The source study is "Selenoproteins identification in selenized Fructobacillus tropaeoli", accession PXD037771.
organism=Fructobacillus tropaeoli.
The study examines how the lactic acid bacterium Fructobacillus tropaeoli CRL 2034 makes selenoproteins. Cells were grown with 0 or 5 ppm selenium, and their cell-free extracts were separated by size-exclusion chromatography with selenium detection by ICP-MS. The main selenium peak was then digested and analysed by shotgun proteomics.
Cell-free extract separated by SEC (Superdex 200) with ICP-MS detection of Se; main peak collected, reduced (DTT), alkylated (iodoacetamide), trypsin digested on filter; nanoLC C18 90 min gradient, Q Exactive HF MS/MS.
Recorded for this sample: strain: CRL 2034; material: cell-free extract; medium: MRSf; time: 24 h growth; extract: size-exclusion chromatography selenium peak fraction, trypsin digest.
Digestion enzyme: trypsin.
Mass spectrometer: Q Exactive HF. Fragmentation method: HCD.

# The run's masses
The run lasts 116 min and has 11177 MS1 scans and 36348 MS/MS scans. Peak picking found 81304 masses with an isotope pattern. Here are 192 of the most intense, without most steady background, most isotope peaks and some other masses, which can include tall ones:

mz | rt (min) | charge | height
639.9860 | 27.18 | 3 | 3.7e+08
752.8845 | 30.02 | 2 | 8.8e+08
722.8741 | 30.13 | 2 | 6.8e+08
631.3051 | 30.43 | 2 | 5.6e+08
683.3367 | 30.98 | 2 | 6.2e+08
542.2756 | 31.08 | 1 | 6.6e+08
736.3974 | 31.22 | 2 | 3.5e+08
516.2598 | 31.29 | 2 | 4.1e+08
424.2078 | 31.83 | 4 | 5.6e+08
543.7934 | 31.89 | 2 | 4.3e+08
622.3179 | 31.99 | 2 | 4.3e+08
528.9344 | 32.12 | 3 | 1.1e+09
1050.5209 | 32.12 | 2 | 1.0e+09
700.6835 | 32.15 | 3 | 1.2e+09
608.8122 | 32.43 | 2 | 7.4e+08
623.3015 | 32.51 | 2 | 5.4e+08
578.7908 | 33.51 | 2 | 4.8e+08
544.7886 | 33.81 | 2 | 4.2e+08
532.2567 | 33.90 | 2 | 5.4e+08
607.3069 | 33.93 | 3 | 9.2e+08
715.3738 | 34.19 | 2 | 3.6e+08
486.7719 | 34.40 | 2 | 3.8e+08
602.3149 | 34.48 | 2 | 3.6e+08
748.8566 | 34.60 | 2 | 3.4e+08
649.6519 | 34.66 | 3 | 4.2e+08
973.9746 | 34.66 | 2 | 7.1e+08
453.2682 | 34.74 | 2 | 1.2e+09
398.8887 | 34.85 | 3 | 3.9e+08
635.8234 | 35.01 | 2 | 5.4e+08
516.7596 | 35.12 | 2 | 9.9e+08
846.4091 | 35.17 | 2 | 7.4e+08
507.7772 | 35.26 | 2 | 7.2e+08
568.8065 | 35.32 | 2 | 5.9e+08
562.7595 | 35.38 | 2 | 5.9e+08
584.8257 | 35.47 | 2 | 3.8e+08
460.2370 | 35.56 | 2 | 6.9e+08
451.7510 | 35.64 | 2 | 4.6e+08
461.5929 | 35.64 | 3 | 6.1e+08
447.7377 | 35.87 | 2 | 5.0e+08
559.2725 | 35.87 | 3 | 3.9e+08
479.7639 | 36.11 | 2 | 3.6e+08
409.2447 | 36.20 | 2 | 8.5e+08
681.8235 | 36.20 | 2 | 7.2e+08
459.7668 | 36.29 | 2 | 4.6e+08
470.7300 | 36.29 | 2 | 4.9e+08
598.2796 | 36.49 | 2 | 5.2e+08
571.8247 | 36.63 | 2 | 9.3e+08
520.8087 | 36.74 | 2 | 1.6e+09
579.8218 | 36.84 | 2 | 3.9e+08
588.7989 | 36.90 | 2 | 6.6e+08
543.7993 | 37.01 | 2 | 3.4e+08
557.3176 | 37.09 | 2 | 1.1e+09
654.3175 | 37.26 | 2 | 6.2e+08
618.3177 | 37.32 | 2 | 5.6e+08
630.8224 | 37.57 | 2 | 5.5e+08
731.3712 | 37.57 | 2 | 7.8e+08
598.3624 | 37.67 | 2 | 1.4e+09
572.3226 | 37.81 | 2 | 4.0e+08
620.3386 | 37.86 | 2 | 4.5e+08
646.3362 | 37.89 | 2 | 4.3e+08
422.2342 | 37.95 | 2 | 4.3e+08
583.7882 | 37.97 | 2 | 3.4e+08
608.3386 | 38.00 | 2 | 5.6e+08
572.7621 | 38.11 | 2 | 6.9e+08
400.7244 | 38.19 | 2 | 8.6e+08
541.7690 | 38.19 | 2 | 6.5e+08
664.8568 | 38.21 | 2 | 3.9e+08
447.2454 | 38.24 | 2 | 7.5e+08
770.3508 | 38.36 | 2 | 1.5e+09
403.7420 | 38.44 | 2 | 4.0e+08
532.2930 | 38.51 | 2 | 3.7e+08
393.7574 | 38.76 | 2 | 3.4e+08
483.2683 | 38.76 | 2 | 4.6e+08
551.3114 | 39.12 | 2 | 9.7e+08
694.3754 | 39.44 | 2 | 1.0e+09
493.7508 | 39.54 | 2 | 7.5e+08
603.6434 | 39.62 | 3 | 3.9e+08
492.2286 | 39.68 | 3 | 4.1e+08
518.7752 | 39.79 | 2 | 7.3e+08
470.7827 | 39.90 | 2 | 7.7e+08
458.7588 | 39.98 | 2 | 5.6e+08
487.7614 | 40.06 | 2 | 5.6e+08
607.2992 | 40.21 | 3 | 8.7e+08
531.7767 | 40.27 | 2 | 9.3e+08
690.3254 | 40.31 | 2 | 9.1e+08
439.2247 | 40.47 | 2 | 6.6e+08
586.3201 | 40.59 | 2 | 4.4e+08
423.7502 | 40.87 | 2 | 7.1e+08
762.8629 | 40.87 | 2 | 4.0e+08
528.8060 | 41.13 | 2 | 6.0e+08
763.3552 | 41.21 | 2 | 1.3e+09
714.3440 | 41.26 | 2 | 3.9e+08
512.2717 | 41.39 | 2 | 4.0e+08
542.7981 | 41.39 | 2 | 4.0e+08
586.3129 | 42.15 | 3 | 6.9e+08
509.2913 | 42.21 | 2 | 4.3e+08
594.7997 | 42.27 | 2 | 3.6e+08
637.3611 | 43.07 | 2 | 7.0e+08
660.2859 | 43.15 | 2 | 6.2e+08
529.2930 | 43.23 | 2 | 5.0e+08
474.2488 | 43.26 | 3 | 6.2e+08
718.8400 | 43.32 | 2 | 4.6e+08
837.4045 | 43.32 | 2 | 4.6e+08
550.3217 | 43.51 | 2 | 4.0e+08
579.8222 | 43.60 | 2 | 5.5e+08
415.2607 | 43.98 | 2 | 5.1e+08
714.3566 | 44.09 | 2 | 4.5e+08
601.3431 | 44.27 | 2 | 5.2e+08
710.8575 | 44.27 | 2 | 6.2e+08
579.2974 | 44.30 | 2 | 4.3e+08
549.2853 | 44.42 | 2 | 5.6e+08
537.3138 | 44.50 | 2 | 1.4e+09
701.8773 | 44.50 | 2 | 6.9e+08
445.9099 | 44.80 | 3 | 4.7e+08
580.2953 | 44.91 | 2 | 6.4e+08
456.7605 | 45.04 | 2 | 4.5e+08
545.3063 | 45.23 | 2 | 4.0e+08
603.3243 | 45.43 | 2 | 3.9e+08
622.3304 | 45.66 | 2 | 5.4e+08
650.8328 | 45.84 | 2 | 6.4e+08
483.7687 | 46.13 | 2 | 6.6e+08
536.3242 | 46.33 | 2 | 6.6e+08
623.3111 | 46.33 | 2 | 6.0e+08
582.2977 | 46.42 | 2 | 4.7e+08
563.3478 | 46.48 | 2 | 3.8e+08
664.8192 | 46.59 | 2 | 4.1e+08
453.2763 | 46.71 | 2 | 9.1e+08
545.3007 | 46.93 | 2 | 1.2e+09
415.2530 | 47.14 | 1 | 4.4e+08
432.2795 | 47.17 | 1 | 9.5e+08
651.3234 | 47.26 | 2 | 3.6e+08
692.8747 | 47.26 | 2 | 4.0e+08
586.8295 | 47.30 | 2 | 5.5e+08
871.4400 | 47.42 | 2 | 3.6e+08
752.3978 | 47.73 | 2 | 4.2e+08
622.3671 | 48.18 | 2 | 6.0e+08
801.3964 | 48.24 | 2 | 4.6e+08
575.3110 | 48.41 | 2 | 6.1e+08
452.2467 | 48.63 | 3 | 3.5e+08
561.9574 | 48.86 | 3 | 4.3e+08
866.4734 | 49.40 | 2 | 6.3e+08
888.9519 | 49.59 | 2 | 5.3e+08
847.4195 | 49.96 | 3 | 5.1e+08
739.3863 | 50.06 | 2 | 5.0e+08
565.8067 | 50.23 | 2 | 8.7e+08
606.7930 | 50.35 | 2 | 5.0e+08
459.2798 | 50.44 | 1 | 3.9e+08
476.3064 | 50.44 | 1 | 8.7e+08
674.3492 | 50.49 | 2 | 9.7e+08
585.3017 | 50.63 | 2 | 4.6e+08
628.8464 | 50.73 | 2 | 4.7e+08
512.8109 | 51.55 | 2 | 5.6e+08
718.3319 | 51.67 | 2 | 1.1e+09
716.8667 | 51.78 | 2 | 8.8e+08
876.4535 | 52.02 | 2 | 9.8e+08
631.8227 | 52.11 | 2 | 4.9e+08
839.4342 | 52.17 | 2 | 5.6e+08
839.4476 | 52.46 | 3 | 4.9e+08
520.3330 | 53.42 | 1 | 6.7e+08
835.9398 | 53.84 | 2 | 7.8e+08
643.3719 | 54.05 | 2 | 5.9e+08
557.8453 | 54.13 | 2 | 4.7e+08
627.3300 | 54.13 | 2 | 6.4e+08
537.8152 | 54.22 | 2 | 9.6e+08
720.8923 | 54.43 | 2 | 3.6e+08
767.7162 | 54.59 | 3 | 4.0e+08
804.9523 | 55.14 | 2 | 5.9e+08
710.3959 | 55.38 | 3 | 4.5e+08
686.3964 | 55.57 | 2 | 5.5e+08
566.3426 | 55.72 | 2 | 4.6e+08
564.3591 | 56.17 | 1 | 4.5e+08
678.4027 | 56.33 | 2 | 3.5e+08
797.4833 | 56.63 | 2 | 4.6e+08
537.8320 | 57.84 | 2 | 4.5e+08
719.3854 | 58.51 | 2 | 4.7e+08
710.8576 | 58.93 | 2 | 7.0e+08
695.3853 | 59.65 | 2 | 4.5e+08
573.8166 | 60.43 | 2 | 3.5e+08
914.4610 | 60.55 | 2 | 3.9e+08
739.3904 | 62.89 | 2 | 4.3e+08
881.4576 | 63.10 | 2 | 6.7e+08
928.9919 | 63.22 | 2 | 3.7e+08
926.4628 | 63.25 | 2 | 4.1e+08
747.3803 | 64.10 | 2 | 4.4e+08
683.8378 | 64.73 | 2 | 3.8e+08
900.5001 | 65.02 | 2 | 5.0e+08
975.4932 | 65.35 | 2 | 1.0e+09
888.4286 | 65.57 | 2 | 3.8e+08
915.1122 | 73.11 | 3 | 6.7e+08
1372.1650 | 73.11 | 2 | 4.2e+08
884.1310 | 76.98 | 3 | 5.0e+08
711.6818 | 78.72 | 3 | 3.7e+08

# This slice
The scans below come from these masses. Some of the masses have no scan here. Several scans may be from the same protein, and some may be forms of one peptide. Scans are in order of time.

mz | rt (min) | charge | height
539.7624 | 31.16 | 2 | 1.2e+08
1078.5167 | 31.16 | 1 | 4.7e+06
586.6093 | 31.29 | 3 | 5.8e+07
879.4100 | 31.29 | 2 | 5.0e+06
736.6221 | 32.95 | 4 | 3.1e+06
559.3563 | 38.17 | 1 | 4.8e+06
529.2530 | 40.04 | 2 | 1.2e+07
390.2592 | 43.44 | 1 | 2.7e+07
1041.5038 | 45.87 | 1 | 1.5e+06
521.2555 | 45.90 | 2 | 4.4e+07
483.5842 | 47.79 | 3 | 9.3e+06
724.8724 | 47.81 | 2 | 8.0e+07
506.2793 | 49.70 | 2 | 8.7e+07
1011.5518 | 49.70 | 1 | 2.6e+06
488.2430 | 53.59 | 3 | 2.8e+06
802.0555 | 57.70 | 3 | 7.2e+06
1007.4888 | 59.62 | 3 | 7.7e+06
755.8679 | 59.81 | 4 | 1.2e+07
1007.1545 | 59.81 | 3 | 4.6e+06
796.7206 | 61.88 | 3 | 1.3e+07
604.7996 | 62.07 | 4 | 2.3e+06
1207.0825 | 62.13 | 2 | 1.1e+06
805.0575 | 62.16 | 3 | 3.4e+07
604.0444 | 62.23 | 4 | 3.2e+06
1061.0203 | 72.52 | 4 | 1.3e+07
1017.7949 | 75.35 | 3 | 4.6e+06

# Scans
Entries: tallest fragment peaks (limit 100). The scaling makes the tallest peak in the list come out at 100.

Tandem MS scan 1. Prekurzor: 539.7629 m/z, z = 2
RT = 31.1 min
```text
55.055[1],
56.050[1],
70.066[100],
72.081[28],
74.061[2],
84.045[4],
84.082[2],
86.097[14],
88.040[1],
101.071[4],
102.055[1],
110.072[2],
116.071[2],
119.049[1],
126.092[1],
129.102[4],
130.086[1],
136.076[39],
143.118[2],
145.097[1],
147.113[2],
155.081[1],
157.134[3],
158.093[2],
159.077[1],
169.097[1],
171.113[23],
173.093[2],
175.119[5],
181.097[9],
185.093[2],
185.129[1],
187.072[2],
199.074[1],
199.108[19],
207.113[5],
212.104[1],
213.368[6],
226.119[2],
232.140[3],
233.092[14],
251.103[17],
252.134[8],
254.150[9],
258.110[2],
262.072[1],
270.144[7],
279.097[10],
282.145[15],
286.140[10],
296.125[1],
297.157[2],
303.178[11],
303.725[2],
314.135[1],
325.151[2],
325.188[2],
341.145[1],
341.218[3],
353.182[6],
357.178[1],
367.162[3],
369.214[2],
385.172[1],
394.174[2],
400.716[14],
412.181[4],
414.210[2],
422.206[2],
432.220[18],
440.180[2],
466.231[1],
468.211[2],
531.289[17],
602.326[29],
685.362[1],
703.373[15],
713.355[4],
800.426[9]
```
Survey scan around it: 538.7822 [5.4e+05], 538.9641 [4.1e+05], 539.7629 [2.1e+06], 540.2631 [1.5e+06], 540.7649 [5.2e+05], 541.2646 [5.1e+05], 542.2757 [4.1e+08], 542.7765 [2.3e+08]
Interpretation: YDPTAVEAGR
Assignment confidence: 99%
Protein: Valine--tRNA ligase (valS, A0A3F3GZL7)
Annotation: imm. P at 70.066, imm. V at 72.081, imm. T at 74.061, imm. E-H2O at 84.045, imm. D at 88.040, imm. E at 102.055, imm. Y at 136.076, internal AV-CO at 143.118, internal TA-CO at 145.097, internal TA-H2O at 155.081, y(1)-NH3 at 158.093, internal AV at 171.113, internal TA at 173.093, y(1) at 175.119, internal PT-H2O at 181.097, internal PT at 199.108, y(2) at 232.140, a(2) at 251.103, internal PTA-H2O at 252.134, internal EAG at 258.110, internal PTA at 270.144, b(2) at 279.097, internal DPT-H2O at 296.125, y(3) at 303.178, internal DPT at 314.135, internal VEAG at 357.178, internal PTAV at 369.214, internal DPTA at 385.172, y(8)++ at 400.716, y(4)-H2O at 414.210, y(4) at 432.220, y(5) at 531.289, y(6) at 602.326, y(7)-H2O at 685.362, y(7) at 703.373, y(8) at 800.426

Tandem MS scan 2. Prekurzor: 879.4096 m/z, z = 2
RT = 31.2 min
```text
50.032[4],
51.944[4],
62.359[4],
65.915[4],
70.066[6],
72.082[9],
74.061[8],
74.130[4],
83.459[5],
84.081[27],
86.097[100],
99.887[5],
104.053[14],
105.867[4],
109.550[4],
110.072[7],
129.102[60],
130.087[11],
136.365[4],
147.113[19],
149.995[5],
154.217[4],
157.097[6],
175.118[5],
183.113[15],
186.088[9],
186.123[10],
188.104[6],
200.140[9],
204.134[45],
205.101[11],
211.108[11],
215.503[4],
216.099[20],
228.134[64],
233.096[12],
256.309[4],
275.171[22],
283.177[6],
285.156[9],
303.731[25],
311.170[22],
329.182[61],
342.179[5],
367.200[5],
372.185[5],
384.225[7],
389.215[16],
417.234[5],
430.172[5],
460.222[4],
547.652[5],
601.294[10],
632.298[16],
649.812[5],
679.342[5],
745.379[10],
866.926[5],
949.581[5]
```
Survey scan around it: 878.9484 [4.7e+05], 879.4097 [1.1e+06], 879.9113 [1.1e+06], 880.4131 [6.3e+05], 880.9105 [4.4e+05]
Interpretation: INTMTEDAHLNENAGK
Assignment confidence: 99%
Protein: Valine--tRNA ligase (valS, A0A3F3GZL7)
Annotation: imm. T at 74.061, imm. K-NH3 at 84.081, imm. L/I at 86.097, imm. M at 104.053, imm. H at 110.072, y(1)-H2O at 129.102, y(1)-NH3 at 130.087, y(1) at 147.113, internal NA at 186.088, y(2)-H2O at 186.123, internal NT-CO at 188.104, a(2) at 200.140, y(2) at 204.134, internal TM-CO at 205.101, b(2)-NH3 at 211.108, internal NT at 216.099, b(2) at 228.134, internal TM at 233.096, y(3) at 275.171, b(3)-H2O at 311.170, b(3) at 329.182, y(4)-NH3 at 372.185, y(4) at 389.215, b(4) at 460.222, y(6) at 632.298, y(7) at 745.379

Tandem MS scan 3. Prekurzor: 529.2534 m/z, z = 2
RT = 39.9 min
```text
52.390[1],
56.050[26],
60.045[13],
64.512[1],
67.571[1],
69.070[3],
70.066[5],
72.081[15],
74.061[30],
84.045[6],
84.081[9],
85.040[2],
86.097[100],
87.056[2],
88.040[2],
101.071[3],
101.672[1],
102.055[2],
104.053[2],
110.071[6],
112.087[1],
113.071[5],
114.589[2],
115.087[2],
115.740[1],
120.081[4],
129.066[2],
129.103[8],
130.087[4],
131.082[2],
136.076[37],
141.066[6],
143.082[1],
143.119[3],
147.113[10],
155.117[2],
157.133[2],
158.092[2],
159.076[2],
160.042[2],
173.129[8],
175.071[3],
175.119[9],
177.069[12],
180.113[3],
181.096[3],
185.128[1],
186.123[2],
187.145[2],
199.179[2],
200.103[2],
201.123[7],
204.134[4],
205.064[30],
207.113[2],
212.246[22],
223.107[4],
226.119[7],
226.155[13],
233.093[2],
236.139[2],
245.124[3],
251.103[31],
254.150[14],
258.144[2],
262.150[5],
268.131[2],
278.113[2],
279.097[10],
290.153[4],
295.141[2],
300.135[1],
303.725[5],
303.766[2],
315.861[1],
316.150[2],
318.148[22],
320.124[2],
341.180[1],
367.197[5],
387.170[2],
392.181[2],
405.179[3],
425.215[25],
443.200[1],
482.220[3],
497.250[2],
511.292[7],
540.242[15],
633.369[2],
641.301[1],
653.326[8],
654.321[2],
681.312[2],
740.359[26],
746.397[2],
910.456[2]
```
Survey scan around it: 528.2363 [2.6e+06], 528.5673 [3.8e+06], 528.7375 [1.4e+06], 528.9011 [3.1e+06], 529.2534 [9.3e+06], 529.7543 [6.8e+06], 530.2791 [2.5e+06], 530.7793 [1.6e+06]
Interpretation: M[+15.9949]GLSLDYSR
Assignment confidence: 99%
Protein: Valine--tRNA ligase (valS, A0A3F3GZL7)
Annotation: imm. S at 60.045, imm. L/I at 86.097, imm. D at 88.040, imm. M at 104.053, imm. R-NH3 at 112.087, imm. Y at 136.076, b(2)-CH4SO at 141.066, y(1)-NH3 at 158.092, internal LS-CO at 173.129, y(1) at 175.119, a(2) at 177.069, internal LS at 201.123, b(2) at 205.064, internal YS-CO at 223.107, internal YS-H2O at 233.093, y(2)-NH3 at 245.124, internal YS at 251.103, b(3)-CH4SO at 254.150, internal GLS at 258.144, y(2) at 262.150, internal DY at 279.097, a(3) at 290.153, b(3)-H2O at 300.135, internal SLD at 316.150, b(3) at 318.148, b(4)-CH4SO at 341.180, b(4)-H2O at 387.170, internal LDY at 392.181, b(4) at 405.179, y(3) at 425.215, prec-CH4SO++ at 497.250, y(4) at 540.242, y(5) at 653.326, y(6) at 740.359, y(8) at 910.456

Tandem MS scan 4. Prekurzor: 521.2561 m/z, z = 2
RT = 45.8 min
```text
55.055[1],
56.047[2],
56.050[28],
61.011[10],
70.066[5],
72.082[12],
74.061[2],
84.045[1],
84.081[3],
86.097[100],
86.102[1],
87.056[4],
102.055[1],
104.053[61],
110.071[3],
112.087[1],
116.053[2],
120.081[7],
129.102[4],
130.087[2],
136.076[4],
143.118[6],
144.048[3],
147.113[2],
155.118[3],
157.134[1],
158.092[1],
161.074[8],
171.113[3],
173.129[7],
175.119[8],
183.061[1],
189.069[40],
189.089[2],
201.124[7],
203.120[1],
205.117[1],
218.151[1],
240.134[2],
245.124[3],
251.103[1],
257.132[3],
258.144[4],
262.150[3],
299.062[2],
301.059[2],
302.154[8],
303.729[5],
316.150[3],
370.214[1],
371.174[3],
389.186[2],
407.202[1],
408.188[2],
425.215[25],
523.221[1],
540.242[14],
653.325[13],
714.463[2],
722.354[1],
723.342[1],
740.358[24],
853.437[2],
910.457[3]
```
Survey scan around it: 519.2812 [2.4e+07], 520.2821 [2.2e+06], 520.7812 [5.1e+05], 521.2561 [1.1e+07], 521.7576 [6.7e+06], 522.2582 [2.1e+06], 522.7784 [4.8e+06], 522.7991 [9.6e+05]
Relative to scan 3, the neutral mass is about 15.99 Da lighter. Recurring here: that scan's y(1), y(2), y(3), y(4), y(5), y(6) and y(8). Moved by the same mass: scan 3's b(2) to 189.069, b(3) to 302.154, b(4) to 389.186.
Interpretation: MGLSLDYSR
Assignment confidence: 99%
Protein: Valine--tRNA ligase (valS, A0A3F3GZL7)
Annotation: imm. L/I at 86.097, imm. M at 104.053, imm. R-NH3 at 112.087, imm. Y at 136.076, internal GL-CO at 143.118, y(1)-NH3 at 158.092, a(2) at 161.074, internal GL at 171.113, internal LS-CO at 173.129, y(1) at 175.119, b(2) at 189.069, internal LS at 201.124, internal GLS-H2O at 240.134, y(2)-NH3 at 245.124, internal YS at 251.103, internal GLS at 258.144, y(2) at 262.150, b(3) at 302.154, internal SLD at 316.150, b(4)-H2O at 371.174, b(4) at 389.186, y(3)-H2O at 407.202, y(3)-NH3 at 408.188, y(3) at 425.215, y(4)-NH3 at 523.221, y(4) at 540.242, y(5) at 653.325, y(6)-H2O at 722.354, y(6) at 740.358, y(7) at 853.437, y(8) at 910.457

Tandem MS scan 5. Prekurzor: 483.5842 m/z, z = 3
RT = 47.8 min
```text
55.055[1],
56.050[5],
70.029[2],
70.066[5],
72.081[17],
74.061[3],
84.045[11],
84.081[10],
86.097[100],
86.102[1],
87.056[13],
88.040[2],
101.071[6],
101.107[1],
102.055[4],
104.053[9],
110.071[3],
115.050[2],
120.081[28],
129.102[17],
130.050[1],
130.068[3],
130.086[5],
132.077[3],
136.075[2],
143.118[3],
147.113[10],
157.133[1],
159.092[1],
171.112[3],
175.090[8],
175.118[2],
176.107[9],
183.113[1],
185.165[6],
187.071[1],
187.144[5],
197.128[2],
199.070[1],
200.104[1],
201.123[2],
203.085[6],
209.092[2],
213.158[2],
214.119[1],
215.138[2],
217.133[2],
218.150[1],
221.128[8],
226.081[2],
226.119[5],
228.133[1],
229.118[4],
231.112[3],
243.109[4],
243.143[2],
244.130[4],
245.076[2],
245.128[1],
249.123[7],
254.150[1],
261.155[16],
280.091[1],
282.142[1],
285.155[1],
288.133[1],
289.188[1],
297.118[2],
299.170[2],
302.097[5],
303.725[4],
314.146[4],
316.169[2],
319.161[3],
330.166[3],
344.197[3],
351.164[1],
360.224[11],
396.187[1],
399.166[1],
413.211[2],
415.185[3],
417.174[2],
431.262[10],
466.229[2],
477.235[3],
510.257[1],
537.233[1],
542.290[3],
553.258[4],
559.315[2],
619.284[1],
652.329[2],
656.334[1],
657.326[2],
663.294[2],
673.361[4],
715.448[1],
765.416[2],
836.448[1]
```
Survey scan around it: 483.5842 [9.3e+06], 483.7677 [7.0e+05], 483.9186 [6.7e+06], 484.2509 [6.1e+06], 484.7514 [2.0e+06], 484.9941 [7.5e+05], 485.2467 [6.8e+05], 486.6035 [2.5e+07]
Interpretation: FTLDEGLNQAVNK
Assignment confidence: 99%
Protein: Valine--tRNA ligase (valS, A0A3F3GZL7)
Annotation: imm. V at 72.081, y(1)++ at 74.061, imm. E-H2O at 84.045, imm. K-NH3 at 84.081, imm. L/I at 86.097, imm. N at 87.056, imm. D at 88.040, imm. Q at 101.071, imm. K at 101.107, imm. E at 102.055, imm. F at 120.081, y(1)-H2O at 129.102, y(1)-NH3 at 130.086, internal GL-CO at 143.118, y(1) at 147.113, internal GL at 171.112, internal EG at 187.071, internal TL-CO at 187.144, internal TL-H2O at 197.128, internal QA at 200.104, internal LD-CO at 201.123, internal VN at 214.119, internal TL at 215.138, a(2) at 221.128, internal LN at 228.133, internal LD at 229.118, b(2)-H2O at 231.112, internal NQ at 243.109, y(2)-H2O at 243.143, y(2)-NH3 at 244.130, internal DE at 245.076, b(2) at 249.123, y(2) at 261.155, internal GLN at 285.155, internal QAV at 299.170, internal DEG at 302.097, internal NQA at 314.146, internal TLD at 330.166, b(3)-H2O at 344.197, y(3) at 360.224, internal GLNQ at 413.211, internal LDEG at 415.185, y(4) at 431.262, b(4) at 477.235, y(5)-NH3 at 542.290, y(5) at 559.315, y(6)-NH3 at 656.334, b(6) at 663.294, y(6) at 673.361

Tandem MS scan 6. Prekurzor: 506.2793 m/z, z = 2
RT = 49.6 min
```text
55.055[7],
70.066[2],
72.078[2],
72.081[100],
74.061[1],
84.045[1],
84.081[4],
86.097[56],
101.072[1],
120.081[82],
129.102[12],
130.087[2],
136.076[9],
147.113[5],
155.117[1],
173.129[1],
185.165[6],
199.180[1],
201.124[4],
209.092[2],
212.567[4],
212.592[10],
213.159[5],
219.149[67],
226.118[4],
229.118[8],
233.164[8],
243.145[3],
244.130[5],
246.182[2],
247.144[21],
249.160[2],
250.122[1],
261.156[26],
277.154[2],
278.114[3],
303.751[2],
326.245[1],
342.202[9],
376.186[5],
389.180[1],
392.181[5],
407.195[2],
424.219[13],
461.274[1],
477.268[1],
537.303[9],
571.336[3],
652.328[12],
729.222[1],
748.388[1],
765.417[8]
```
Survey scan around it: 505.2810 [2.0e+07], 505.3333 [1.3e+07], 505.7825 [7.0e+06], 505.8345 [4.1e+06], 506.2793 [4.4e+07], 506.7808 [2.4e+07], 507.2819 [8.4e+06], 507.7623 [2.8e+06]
Interpretation: VFIDLYNK
Assignment confidence: 99%
Protein: Valine--tRNA ligase (valS, A0A3F3GZL7)
Annotation: imm. V at 72.081, imm. K-NH3 at 84.081, imm. L/I at 86.097, imm. F at 120.081, y(1)-H2O at 129.102, y(1)-NH3 at 130.087, imm. Y at 136.076, y(1) at 147.113, internal ID-CO at 201.124, a(2) at 219.149, internal ID at 229.118, y(2)-H2O at 243.145, y(2)-NH3 at 244.130, b(2) at 247.144, internal LY-CO at 249.160, y(2) at 261.156, internal LY at 277.154, internal YN at 278.114, internal IDL at 342.202, internal FID at 376.186, internal DLY at 392.181, y(3)-NH3 at 407.195, y(3) at 424.219, y(4) at 537.303, y(5) at 652.328, y(6)-NH3 at 748.388, y(6) at 765.417

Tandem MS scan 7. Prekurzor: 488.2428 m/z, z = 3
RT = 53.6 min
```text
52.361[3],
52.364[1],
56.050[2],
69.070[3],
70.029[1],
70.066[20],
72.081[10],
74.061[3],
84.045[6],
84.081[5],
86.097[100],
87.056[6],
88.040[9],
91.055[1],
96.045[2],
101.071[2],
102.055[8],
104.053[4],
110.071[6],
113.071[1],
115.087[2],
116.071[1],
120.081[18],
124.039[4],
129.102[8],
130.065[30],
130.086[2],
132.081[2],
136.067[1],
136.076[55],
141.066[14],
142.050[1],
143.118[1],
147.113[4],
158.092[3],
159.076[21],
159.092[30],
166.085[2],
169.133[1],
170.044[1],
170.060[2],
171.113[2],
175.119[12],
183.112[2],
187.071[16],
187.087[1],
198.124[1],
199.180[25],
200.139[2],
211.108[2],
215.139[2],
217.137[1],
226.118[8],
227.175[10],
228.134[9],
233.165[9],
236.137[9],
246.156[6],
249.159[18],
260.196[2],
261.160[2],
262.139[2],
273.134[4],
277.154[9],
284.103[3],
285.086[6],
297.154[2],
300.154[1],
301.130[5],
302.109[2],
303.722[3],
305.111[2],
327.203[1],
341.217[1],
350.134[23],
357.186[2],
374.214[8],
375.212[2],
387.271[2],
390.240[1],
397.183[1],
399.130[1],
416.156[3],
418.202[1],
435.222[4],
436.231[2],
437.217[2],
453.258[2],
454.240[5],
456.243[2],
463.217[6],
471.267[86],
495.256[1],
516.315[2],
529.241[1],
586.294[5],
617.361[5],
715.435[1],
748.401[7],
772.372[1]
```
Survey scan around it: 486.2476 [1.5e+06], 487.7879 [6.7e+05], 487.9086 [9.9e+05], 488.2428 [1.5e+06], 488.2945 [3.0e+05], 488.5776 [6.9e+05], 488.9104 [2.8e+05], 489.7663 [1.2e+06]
Interpretation: GEYIINWDPQAR at M+1
Assignment confidence: 99%
Protein: Valine--tRNA ligase (valS, A0A3F3GZL7)
Annotation: imm. P at 70.066, imm. E-H2O at 84.045, imm. L/I at 86.097, imm. N at 87.056, imm. D at 88.040, imm. Q at 101.071, imm. E at 102.055, imm. Y at 136.076, y(1)-NH3 at 158.092, a(2) at 159.076, imm. W at 159.092, y(1) at 175.119, b(2) at 187.071, internal PQ-CO at 198.124, internal II-CO at 199.180, internal IN-CO at 200.139, internal PQ at 226.118, internal II at 227.175, internal IN at 228.134, y(4)++ at 236.137, y(2) at 246.156, internal YI-CO at 249.159, internal NW-CO at 273.134, internal YI at 277.154, internal PQA at 297.154, internal NW at 301.130, internal IIN at 341.217, b(3) at 350.134, y(3)-NH3 at 357.186, y(3) at 374.214, internal YII at 390.240, internal NWD at 416.156, a(4) at 435.222, y(4)-H2O at 453.258, y(4)-NH3 at 454.240, b(4) at 463.217, y(4) at 471.267, internal INWD at 529.241, y(5) at 586.294, y(6) at 772.372

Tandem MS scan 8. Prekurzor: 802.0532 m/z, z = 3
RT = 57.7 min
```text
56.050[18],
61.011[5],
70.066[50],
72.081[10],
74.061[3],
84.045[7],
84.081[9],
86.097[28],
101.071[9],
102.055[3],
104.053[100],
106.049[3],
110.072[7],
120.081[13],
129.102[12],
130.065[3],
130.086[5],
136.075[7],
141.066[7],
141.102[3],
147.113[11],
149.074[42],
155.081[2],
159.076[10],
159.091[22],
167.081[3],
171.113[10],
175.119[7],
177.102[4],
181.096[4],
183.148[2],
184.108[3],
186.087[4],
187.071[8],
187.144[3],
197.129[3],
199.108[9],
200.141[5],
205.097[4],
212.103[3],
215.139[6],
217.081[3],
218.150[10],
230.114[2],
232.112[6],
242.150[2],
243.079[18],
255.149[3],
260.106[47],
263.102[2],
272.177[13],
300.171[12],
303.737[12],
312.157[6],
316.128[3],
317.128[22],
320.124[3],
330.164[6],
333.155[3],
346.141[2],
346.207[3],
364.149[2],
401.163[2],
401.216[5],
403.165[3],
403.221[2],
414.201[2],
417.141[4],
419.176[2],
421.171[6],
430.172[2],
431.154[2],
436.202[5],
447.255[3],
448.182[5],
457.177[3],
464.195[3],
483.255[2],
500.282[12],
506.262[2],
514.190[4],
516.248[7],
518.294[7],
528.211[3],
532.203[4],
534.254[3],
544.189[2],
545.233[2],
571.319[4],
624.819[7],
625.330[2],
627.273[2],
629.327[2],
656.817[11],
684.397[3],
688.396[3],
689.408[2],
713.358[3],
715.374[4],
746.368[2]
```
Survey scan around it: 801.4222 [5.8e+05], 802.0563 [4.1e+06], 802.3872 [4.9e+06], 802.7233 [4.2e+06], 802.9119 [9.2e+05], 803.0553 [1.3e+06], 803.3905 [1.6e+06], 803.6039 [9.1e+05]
Interpretation: MQGFDTLWLPGM[+15.9949]DHAGIATQAK
Assignment confidence: 99%
Protein: Valine--tRNA ligase (valS, A0A3F3GZL7)
Annotation: imm. P at 70.066, y(1)++ at 74.061, imm. Q-NH3 at 84.045, imm. K-NH3 at 84.081, imm. L/I at 86.097, imm. Q at 101.071, imm. M at 104.053, imm. H at 110.072, imm. F at 120.081, y(1)-H2O at 129.102, y(1)-NH3 at 130.086, y(1) at 147.113, internal PG at 155.081, imm. W at 159.091, internal GI at 171.113, internal GF-CO at 177.102, internal QG at 186.087, internal TL-CO at 187.144, internal TL-H2O at 197.129, y(2)-H2O at 200.141, internal GF at 205.097, internal TQ-H2O at 212.103, internal TL at 215.139, internal DT at 217.081, y(2) at 218.150, internal TQ at 230.114, a(2) at 232.112, internal AGI at 242.150, b(2)-NH3 at 243.079, b(2) at 260.106, internal FD at 263.102, internal LW-CO at 272.177, internal LW at 300.171, internal DTL-H2O at 312.157, b(3) at 317.128, internal GFD at 320.124, internal DTL at 330.164, internal QGF at 333.155, internal FDT-H2O at 346.141, y(3) at 346.207, internal FDT at 364.149, internal TLW at 401.216, internal PGM[+15.9949]D at 417.141, internal GFDT at 421.171, a(4) at 436.202, y(4) at 447.255, internal QGFD at 448.182, b(4) at 464.195, y(5)-H2O at 500.282, y(10)++ at 506.262, internal DTLW at 516.248, y(5) at 518.294, y(13)-CH4SO++ at 624.819, y(13)++ at 656.817, y(7) at 688.396, y(14)++ at 713.358

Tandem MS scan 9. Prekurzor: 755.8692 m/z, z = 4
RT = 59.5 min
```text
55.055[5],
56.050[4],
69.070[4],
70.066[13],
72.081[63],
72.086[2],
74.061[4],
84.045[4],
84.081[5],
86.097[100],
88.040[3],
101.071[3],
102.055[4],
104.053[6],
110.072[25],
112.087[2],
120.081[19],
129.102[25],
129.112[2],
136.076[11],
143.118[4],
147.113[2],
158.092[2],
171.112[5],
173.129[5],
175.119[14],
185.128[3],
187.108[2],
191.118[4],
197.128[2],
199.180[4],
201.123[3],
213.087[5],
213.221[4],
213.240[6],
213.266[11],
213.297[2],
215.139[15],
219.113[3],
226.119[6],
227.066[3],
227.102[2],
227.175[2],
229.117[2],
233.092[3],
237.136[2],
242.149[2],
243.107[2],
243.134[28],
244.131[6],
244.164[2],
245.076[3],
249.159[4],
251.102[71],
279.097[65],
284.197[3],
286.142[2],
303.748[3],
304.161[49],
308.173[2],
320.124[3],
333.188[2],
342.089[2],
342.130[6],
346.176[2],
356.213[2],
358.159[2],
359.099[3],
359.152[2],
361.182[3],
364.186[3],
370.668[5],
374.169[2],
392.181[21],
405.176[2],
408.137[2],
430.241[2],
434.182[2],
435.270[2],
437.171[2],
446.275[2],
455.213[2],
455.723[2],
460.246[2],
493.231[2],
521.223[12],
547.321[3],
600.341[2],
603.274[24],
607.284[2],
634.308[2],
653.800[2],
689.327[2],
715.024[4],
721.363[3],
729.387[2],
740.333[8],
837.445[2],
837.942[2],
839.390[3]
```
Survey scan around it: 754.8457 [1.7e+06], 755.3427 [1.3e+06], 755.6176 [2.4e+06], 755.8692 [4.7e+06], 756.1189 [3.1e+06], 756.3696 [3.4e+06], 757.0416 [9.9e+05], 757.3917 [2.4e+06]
Interpretation: DYIEIATTRPETMFGDVAVAVHPSDER at M+1
Assignment confidence: 90%
Protein: Valine--tRNA ligase (valS, A0A3F3GZL7)
Annotation: imm. P at 70.066, imm. V at 72.081, imm. T at 74.061, imm. E-H2O at 84.045, imm. L/I at 86.097, a(1) at 88.040, imm. E at 102.055, imm. M at 104.053, imm. H at 110.072, imm. R-NH3 at 112.087, imm. F at 120.081, imm. R at 129.112, imm. Y at 136.076, internal VA-CO at 143.118, y(1)-NH3 at 158.092, internal VA at 171.112, y(1) at 175.119, internal IA at 185.128, internal IE-CO at 215.139, internal DE-H2O at 227.066, internal PE at 227.102, internal VH at 237.136, internal AVA at 242.149, internal IE at 243.134, internal DE at 245.076, a(2) at 251.102, b(2) at 279.097, internal DVA at 286.142, y(2) at 304.161, internal AVH at 308.173, internal FGD at 320.124, a(3) at 364.186, y(6)++ at 370.668, b(3)-H2O at 374.169, b(3) at 392.181, internal ATTR at 430.241, y(8)++ at 455.723, a(4) at 493.231, b(4) at 521.223, y(5) at 603.274, b(5) at 634.308, y(6) at 740.333, y(7) at 839.390

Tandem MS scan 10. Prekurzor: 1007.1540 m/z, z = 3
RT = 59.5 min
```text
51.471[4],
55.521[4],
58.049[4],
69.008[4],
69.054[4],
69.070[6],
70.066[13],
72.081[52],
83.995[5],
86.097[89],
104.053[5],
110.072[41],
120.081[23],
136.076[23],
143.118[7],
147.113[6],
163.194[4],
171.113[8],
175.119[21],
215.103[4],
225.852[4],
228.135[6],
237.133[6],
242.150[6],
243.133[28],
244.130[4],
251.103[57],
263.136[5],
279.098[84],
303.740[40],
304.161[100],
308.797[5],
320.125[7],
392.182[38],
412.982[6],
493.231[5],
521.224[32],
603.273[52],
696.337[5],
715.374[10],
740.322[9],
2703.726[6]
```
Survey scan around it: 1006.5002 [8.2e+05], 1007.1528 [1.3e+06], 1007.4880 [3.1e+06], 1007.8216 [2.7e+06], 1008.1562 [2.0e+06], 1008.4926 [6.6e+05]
Interpretation: DYIEIATTRPETMFGDVAVAVHPSDER
Assignment confidence: 90%
Protein: Valine--tRNA ligase (valS, A0A3F3GZL7)
Annotation: imm. P at 70.066, imm. V at 72.081, imm. L/I at 86.097, imm. M at 104.053, imm. H at 110.072, imm. F at 120.081, imm. Y at 136.076, internal VA-CO at 143.118, internal VA at 171.113, y(1) at 175.119, internal DV at 215.103, internal VH at 237.133, internal AVA at 242.150, internal IE at 243.133, a(2) at 251.103, b(2) at 279.098, y(2) at 304.161, internal FGD at 320.125, b(3) at 392.182, a(4) at 493.231, b(4) at 521.224, y(5) at 603.273

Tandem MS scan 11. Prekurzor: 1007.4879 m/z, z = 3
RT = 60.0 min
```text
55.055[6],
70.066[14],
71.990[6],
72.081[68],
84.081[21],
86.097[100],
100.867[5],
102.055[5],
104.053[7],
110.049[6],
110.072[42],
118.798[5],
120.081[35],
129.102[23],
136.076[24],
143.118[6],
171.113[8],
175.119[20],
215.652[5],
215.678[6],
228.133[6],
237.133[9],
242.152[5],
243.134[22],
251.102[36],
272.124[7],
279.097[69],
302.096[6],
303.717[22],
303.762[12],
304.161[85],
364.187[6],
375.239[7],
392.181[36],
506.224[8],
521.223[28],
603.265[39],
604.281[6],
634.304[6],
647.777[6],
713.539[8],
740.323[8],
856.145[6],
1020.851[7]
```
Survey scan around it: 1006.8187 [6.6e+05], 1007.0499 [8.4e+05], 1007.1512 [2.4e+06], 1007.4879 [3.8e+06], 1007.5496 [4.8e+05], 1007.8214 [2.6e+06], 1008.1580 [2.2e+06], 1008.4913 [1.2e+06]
Interpretation: DYIEIATTRPETMFGDVAVAVHPSDER at M+1
Assignment confidence: 90%
Protein: Valine--tRNA ligase (valS, A0A3F3GZL7)
Annotation: imm. P at 70.066, imm. V at 72.081, imm. L/I at 86.097, imm. E at 102.055, imm. M at 104.053, imm. H at 110.072, imm. F at 120.081, imm. Y at 136.076, internal VA-CO at 143.118, internal VA at 171.113, y(1) at 175.119, internal VH at 237.133, internal IE at 243.134, a(2) at 251.102, internal GDV at 272.124, b(2) at 279.097, y(2) at 304.161, a(3) at 364.187, b(3) at 392.181, y(4) at 506.224, b(4) at 521.223, y(5) at 603.265, b(5) at 634.304, y(6) at 740.323

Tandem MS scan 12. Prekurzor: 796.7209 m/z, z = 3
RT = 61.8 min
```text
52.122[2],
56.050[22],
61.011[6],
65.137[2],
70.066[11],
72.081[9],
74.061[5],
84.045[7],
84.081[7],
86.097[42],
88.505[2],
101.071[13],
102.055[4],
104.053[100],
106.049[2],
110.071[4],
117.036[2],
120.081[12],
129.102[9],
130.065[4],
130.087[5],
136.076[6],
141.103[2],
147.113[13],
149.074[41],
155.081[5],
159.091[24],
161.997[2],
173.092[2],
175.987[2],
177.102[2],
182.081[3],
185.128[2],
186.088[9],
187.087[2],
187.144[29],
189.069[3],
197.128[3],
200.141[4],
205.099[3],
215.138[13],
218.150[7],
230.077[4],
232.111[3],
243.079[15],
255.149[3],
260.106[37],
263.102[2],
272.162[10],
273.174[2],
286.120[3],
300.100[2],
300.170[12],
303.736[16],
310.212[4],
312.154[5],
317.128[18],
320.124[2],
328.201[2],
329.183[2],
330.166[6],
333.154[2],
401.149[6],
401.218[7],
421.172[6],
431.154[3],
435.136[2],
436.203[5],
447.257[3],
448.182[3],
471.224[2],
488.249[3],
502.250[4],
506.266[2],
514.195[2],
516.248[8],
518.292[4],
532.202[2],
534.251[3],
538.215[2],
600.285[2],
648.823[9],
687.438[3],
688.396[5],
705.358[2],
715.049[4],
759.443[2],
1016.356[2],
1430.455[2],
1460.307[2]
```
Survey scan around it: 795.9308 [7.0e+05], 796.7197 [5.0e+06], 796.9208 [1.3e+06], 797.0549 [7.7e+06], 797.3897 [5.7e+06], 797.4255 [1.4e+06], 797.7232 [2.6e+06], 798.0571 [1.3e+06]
Against scan 8, this peptide measures about 16.00 Da lighter. Recurring here: scan 8's b(3), y(1), y(1)++, y(2), y(4), y(5), y(7) and y(10)++. Moved by the same mass, divided by the ion's charge: that scan's y(13)++ to 648.823, y(14)++ to 705.358.
Interpretation: MQGFDTLWLPGMDHAGIATQAK
Assignment confidence: 99%
Protein: Valine--tRNA ligase (valS, A0A3F3GZL7)
Annotation: imm. P at 70.066, y(1)++ at 74.061, imm. Q-NH3 at 84.045, imm. K-NH3 at 84.081, imm. L/I at 86.097, imm. Q at 101.071, imm. M at 104.053, imm. H at 110.071, imm. F at 120.081, y(1)-H2O at 129.102, y(1)-NH3 at 130.087, y(1) at 147.113, internal PG at 155.081, imm. W at 159.091, internal AT at 173.092, internal GF-CO at 177.102, internal IA at 185.128, internal QG at 186.088, internal TL-CO at 187.144, internal GM at 189.069, internal TL-H2O at 197.128, y(2)-H2O at 200.141, internal GF at 205.099, internal TL at 215.138, y(2) at 218.150, a(2) at 232.111, b(2)-NH3 at 243.079, b(2) at 260.106, internal FD at 263.102, internal PGM at 286.120, b(3)-NH3 at 300.100, internal LW at 300.170, internal DTL-H2O at 312.154, b(3) at 317.128, internal GFD at 320.124, y(3)-NH3 at 329.183, internal DTL at 330.166, internal QGF at 333.154, internal PGMD at 401.149, internal TLW at 401.218, internal GFDT at 421.172, y(4) at 447.257, internal QGFD at 448.182, y(10)++ at 506.266, internal DTLW at 516.248, y(5) at 518.292, y(12)++ at 600.285, y(13)++ at 648.823, y(7) at 688.396, y(14)++ at 705.358, y(8) at 759.443

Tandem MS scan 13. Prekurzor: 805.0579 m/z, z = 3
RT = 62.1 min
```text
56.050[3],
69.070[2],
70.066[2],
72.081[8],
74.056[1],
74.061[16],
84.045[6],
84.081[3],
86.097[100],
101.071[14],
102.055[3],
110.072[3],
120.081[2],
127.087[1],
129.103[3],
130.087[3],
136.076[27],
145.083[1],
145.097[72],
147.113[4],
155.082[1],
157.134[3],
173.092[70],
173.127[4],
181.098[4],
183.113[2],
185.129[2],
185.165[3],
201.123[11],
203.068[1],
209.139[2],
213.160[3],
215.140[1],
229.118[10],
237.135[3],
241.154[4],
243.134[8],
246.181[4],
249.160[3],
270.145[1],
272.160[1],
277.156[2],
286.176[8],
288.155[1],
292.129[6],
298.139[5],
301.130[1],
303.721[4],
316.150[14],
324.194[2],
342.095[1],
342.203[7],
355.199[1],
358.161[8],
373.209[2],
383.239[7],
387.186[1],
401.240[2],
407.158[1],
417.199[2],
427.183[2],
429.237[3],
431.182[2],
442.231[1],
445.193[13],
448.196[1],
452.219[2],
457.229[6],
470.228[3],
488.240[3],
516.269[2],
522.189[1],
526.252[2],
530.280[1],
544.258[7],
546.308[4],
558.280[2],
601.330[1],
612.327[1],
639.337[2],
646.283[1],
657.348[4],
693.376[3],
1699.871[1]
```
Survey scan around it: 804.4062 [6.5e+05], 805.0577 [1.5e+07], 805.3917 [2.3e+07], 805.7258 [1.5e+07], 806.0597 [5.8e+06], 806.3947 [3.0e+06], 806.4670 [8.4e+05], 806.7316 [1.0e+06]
Interpretation: TALSDIEVIYQDDEGAFYHVK
Assignment confidence: 99%
Protein: Valine--tRNA ligase (valS, A0A3F3GZL7)
Annotation: imm. V at 72.081, y(1)++ at 74.061, imm. E-H2O at 84.045, imm. K-NH3 at 84.081, imm. L/I at 86.097, imm. Q at 101.071, imm. E at 102.055, imm. H at 110.072, imm. F at 120.081, y(1)-H2O at 129.103, y(1)-NH3 at 130.087, imm. Y at 136.076, a(2) at 145.097, y(1) at 147.113, b(2)-H2O at 155.082, internal AL-CO at 157.134, b(2) at 173.092, internal LS-CO at 173.127, internal LS-H2O at 183.113, internal AL at 185.129, internal VI-CO at 185.165, internal LS at 201.123, internal SD at 203.068, internal HV-CO at 209.139, internal VI at 213.160, internal IE-CO at 215.140, internal DI at 229.118, internal HV at 237.135, internal IE at 243.134, y(2) at 246.181, internal IY-CO at 249.160, internal ALS at 272.160, internal IY at 277.156, b(3) at 286.176, internal YQ at 292.129, internal LSD-H2O at 298.139, internal YH at 301.130, internal LSD at 316.150, internal IEV-H2O at 324.194, internal IEV at 342.203, b(4)-H2O at 355.199, internal DIE at 358.161, b(4) at 373.209, y(3) at 383.239, internal ALSD at 387.186, internal YQD at 407.158, internal LSDI at 429.237, internal SDIE at 445.193, internal FYH at 448.196, internal DIEV at 457.229, b(5)-H2O at 470.228, b(5) at 488.240, internal YQDD at 522.189, y(4) at 546.308, b(6) at 601.330, y(11)-NH3++ at 646.283, y(5) at 693.376

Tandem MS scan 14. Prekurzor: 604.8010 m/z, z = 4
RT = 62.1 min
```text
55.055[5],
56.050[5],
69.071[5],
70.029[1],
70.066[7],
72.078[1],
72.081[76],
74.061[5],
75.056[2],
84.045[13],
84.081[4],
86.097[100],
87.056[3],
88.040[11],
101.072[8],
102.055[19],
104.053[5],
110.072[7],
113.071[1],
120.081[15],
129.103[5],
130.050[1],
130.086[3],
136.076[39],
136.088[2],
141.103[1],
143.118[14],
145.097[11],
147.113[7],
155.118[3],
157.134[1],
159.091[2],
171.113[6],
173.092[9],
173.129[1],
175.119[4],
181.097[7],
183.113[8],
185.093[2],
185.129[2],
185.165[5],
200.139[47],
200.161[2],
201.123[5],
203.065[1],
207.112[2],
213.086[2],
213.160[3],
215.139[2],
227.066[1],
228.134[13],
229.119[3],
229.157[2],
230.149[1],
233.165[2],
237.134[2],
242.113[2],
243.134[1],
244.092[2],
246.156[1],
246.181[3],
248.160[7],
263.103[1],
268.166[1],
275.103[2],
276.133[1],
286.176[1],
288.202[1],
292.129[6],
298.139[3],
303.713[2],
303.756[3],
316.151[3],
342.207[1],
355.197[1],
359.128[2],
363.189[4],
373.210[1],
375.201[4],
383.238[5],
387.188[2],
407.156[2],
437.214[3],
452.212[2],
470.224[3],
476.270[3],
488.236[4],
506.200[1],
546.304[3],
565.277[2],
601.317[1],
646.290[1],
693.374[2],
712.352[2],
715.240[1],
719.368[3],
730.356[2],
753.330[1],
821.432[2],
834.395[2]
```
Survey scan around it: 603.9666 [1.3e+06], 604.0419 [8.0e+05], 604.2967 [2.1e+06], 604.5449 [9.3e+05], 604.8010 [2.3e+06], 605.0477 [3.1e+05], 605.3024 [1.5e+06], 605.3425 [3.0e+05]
Interpretation: TALSDIEVIYQDDEGAFYHVK at M+3
Assignment confidence: 90%
Protein: Valine--tRNA ligase (valS, A0A3F3GZL7)
Annotation: imm. V at 72.081, y(1)++ at 74.061, imm. E-H2O at 84.045, imm. K-NH3 at 84.081, imm. L/I at 86.097, imm. D at 88.040, imm. Q at 101.072, imm. E at 102.055, imm. H at 110.072, imm. F at 120.081, y(1)-H2O at 129.103, y(1)-NH3 at 130.086, imm. Y at 136.076, a(2) at 145.097, y(1) at 147.113, internal AL-CO at 157.134, b(2) at 173.092, internal LS-CO at 173.129, internal LS-H2O at 183.113, internal AL at 185.129, internal VI-CO at 185.165, internal LS at 201.123, internal SD at 203.065, internal VI at 213.160, internal IE-CO at 215.139, internal DI at 229.119, y(2)-NH3 at 229.157, internal HV at 237.134, internal IE at 243.134, internal QD at 244.092, y(2) at 246.181, b(3)-H2O at 268.166, internal GAF at 276.133, b(3) at 286.176, internal YQ at 292.129, internal LSD-H2O at 298.139, internal LSD at 316.151, b(4)-H2O at 355.197, b(4) at 373.210, y(3) at 383.238, internal ALSD at 387.188, internal YQD at 407.156, b(5)-H2O at 470.224, b(5) at 488.236, y(4) at 546.304, b(6) at 601.317, y(11)-NH3++ at 646.290, y(5) at 693.374, b(7)-H2O at 712.352, b(7) at 730.356, y(7) at 821.432

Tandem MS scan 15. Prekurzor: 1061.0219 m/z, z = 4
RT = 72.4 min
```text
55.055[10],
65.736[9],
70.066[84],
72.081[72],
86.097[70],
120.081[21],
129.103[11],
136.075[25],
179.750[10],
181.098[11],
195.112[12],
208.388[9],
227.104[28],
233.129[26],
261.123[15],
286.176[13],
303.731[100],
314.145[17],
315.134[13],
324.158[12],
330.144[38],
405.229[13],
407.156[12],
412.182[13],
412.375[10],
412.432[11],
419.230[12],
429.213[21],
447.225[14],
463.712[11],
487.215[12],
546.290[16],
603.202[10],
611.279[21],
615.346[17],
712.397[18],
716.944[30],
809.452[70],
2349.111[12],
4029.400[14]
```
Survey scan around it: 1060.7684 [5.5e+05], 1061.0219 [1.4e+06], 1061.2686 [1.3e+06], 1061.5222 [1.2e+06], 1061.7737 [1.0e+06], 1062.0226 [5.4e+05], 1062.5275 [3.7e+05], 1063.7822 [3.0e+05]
Interpretation: YQDWLDNDLFAPEANQAIQGQEPEPYSVVIPPPNVTGK at M+1
Assignment confidence: 55%
Other candidates: something unlisted (45%)
Protein: Valine--tRNA ligase (valS, A0A3F3GZL7), if the peptide is right
Annotation: imm. P at 70.066, imm. V at 72.081, imm. L/I at 86.097, imm. F at 120.081, y(1)-H2O at 129.103, imm. Y at 136.075, internal PP at 195.112, internal PE at 227.104, internal PY-CO at 233.129, internal PY at 261.123, internal SVV at 286.176, internal ANQ at 314.145, internal PEP at 324.158, y(8)++ at 405.229, b(3) at 407.156, internal PEAN at 412.182, internal DLFA at 447.225, internal PEPY at 487.215, internal PYSVV at 546.290, internal PEANQA at 611.279, y(6) at 615.346, y(7) at 712.397, y(8) at 809.452

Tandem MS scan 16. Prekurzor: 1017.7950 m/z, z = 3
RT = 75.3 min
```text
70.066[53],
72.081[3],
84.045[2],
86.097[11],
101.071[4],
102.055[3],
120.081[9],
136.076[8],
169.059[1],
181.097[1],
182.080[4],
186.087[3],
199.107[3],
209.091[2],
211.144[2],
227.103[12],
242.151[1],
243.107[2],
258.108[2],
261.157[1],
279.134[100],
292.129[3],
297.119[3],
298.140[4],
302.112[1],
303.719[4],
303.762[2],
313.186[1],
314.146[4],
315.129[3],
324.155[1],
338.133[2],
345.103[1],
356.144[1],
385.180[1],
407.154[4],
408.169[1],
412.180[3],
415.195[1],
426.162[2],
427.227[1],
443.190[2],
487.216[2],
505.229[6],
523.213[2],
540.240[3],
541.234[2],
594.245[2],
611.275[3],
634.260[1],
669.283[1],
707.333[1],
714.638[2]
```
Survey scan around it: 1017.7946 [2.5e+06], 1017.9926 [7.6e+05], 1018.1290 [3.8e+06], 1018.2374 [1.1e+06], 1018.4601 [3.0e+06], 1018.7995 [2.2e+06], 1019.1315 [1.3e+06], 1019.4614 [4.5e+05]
Interpretation: YQDWLDNDLFAPEANQAIQGQEPEPY
Assignment confidence: 90%
Protein: Valine--tRNA ligase (valS, A0A3F3GZL7)
Annotation: imm. P at 70.066, imm. E-H2O at 84.045, imm. L/I at 86.097, imm. Q at 101.071, imm. E at 102.055, imm. F at 120.081, imm. Y at 136.076, y(1) at 182.080, internal AN at 186.087, internal PE-CO at 199.107, internal PE-H2O at 209.091, internal PE at 227.103, internal IQ at 242.151, internal NQ at 243.107, internal QE at 258.108, internal LF at 261.157, y(2) at 279.134, b(2) at 292.129, internal EAN-H2O at 297.119, internal APE at 298.140, internal DW at 302.112, internal QAI at 313.186, internal ANQ at 314.146, internal EAN at 315.129, internal PEP at 324.155, internal EPE-H2O at 338.133, internal DND at 345.103, internal EPE at 356.144, internal ANQA at 385.180, b(3) at 407.154, y(3) at 408.169, internal PEAN at 412.180, internal DWL at 415.195, internal NQAI at 427.227, internal EANQ at 443.190, y(4)-H2O at 487.216, y(4) at 505.229, internal PEANQ at 540.240, internal PEANQA at 611.275, y(5) at 634.260

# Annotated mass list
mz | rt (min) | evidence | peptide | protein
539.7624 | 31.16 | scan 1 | YDPTAVEAGR | valS
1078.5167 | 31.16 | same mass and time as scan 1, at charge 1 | YDPTAVEAGR | valS
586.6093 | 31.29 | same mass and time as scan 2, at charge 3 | INTMTEDAHLNENAGK | valS
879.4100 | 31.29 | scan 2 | INTMTEDAHLNENAGK | valS
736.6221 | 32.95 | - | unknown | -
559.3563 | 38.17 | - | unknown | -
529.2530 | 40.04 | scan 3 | M[+15.9949]GLSLDYSR | valS
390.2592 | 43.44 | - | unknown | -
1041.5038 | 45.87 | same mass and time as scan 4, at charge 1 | MGLSLDYSR | valS
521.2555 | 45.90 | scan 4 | MGLSLDYSR | valS
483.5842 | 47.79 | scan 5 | FTLDEGLNQAVNK | valS
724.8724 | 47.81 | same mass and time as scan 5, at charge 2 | FTLDEGLNQAVNK | valS
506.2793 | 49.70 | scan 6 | VFIDLYNK | valS
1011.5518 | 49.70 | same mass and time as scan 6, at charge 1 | VFIDLYNK | valS
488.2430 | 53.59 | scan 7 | GEYIINWDPQAR at M+1 | valS
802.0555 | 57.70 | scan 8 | MQGFDTLWLPGM[+15.9949]DHAGIATQAK | valS
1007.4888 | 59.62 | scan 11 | DYIEIATTRPETMFGDVAVAVHPSDER at M+1 | valS
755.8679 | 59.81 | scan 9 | DYIEIATTRPETMFGDVAVAVHPSDER at M+1 | valS
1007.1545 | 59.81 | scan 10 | DYIEIATTRPETMFGDVAVAVHPSDER | valS
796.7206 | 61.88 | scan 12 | MQGFDTLWLPGMDHAGIATQAK | valS
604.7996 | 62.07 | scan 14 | TALSDIEVIYQDDEGAFYHVK at M+3 | valS
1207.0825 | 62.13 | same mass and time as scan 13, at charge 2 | TALSDIEVIYQDDEGAFYHVK | valS
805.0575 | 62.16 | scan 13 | TALSDIEVIYQDDEGAFYHVK | valS
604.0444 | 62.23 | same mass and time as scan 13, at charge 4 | TALSDIEVIYQDDEGAFYHVK | valS
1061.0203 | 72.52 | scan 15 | YQDWLDNDLFAPEANQAIQGQEPEPYSVVIPPPNVTGK at M+1 (uncertain) | valS, if the peptide is right
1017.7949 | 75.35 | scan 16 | YQDWLDNDLFAPEANQAIQGQEPEPY | valS

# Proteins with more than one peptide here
- Scans 1, 2, 3, 4, 5, 6, 7, 8, 9, 10, 11, 12, 13, 14 and 16: 10 peptides of Valine--tRNA ligase (valS, A0A3F3GZL7). These scans cover residues 10-45, 78-99, 141-149, 152-172, 178-210, 223-249 and 306-321 of its 893 residues. Scan 15 may belong here too.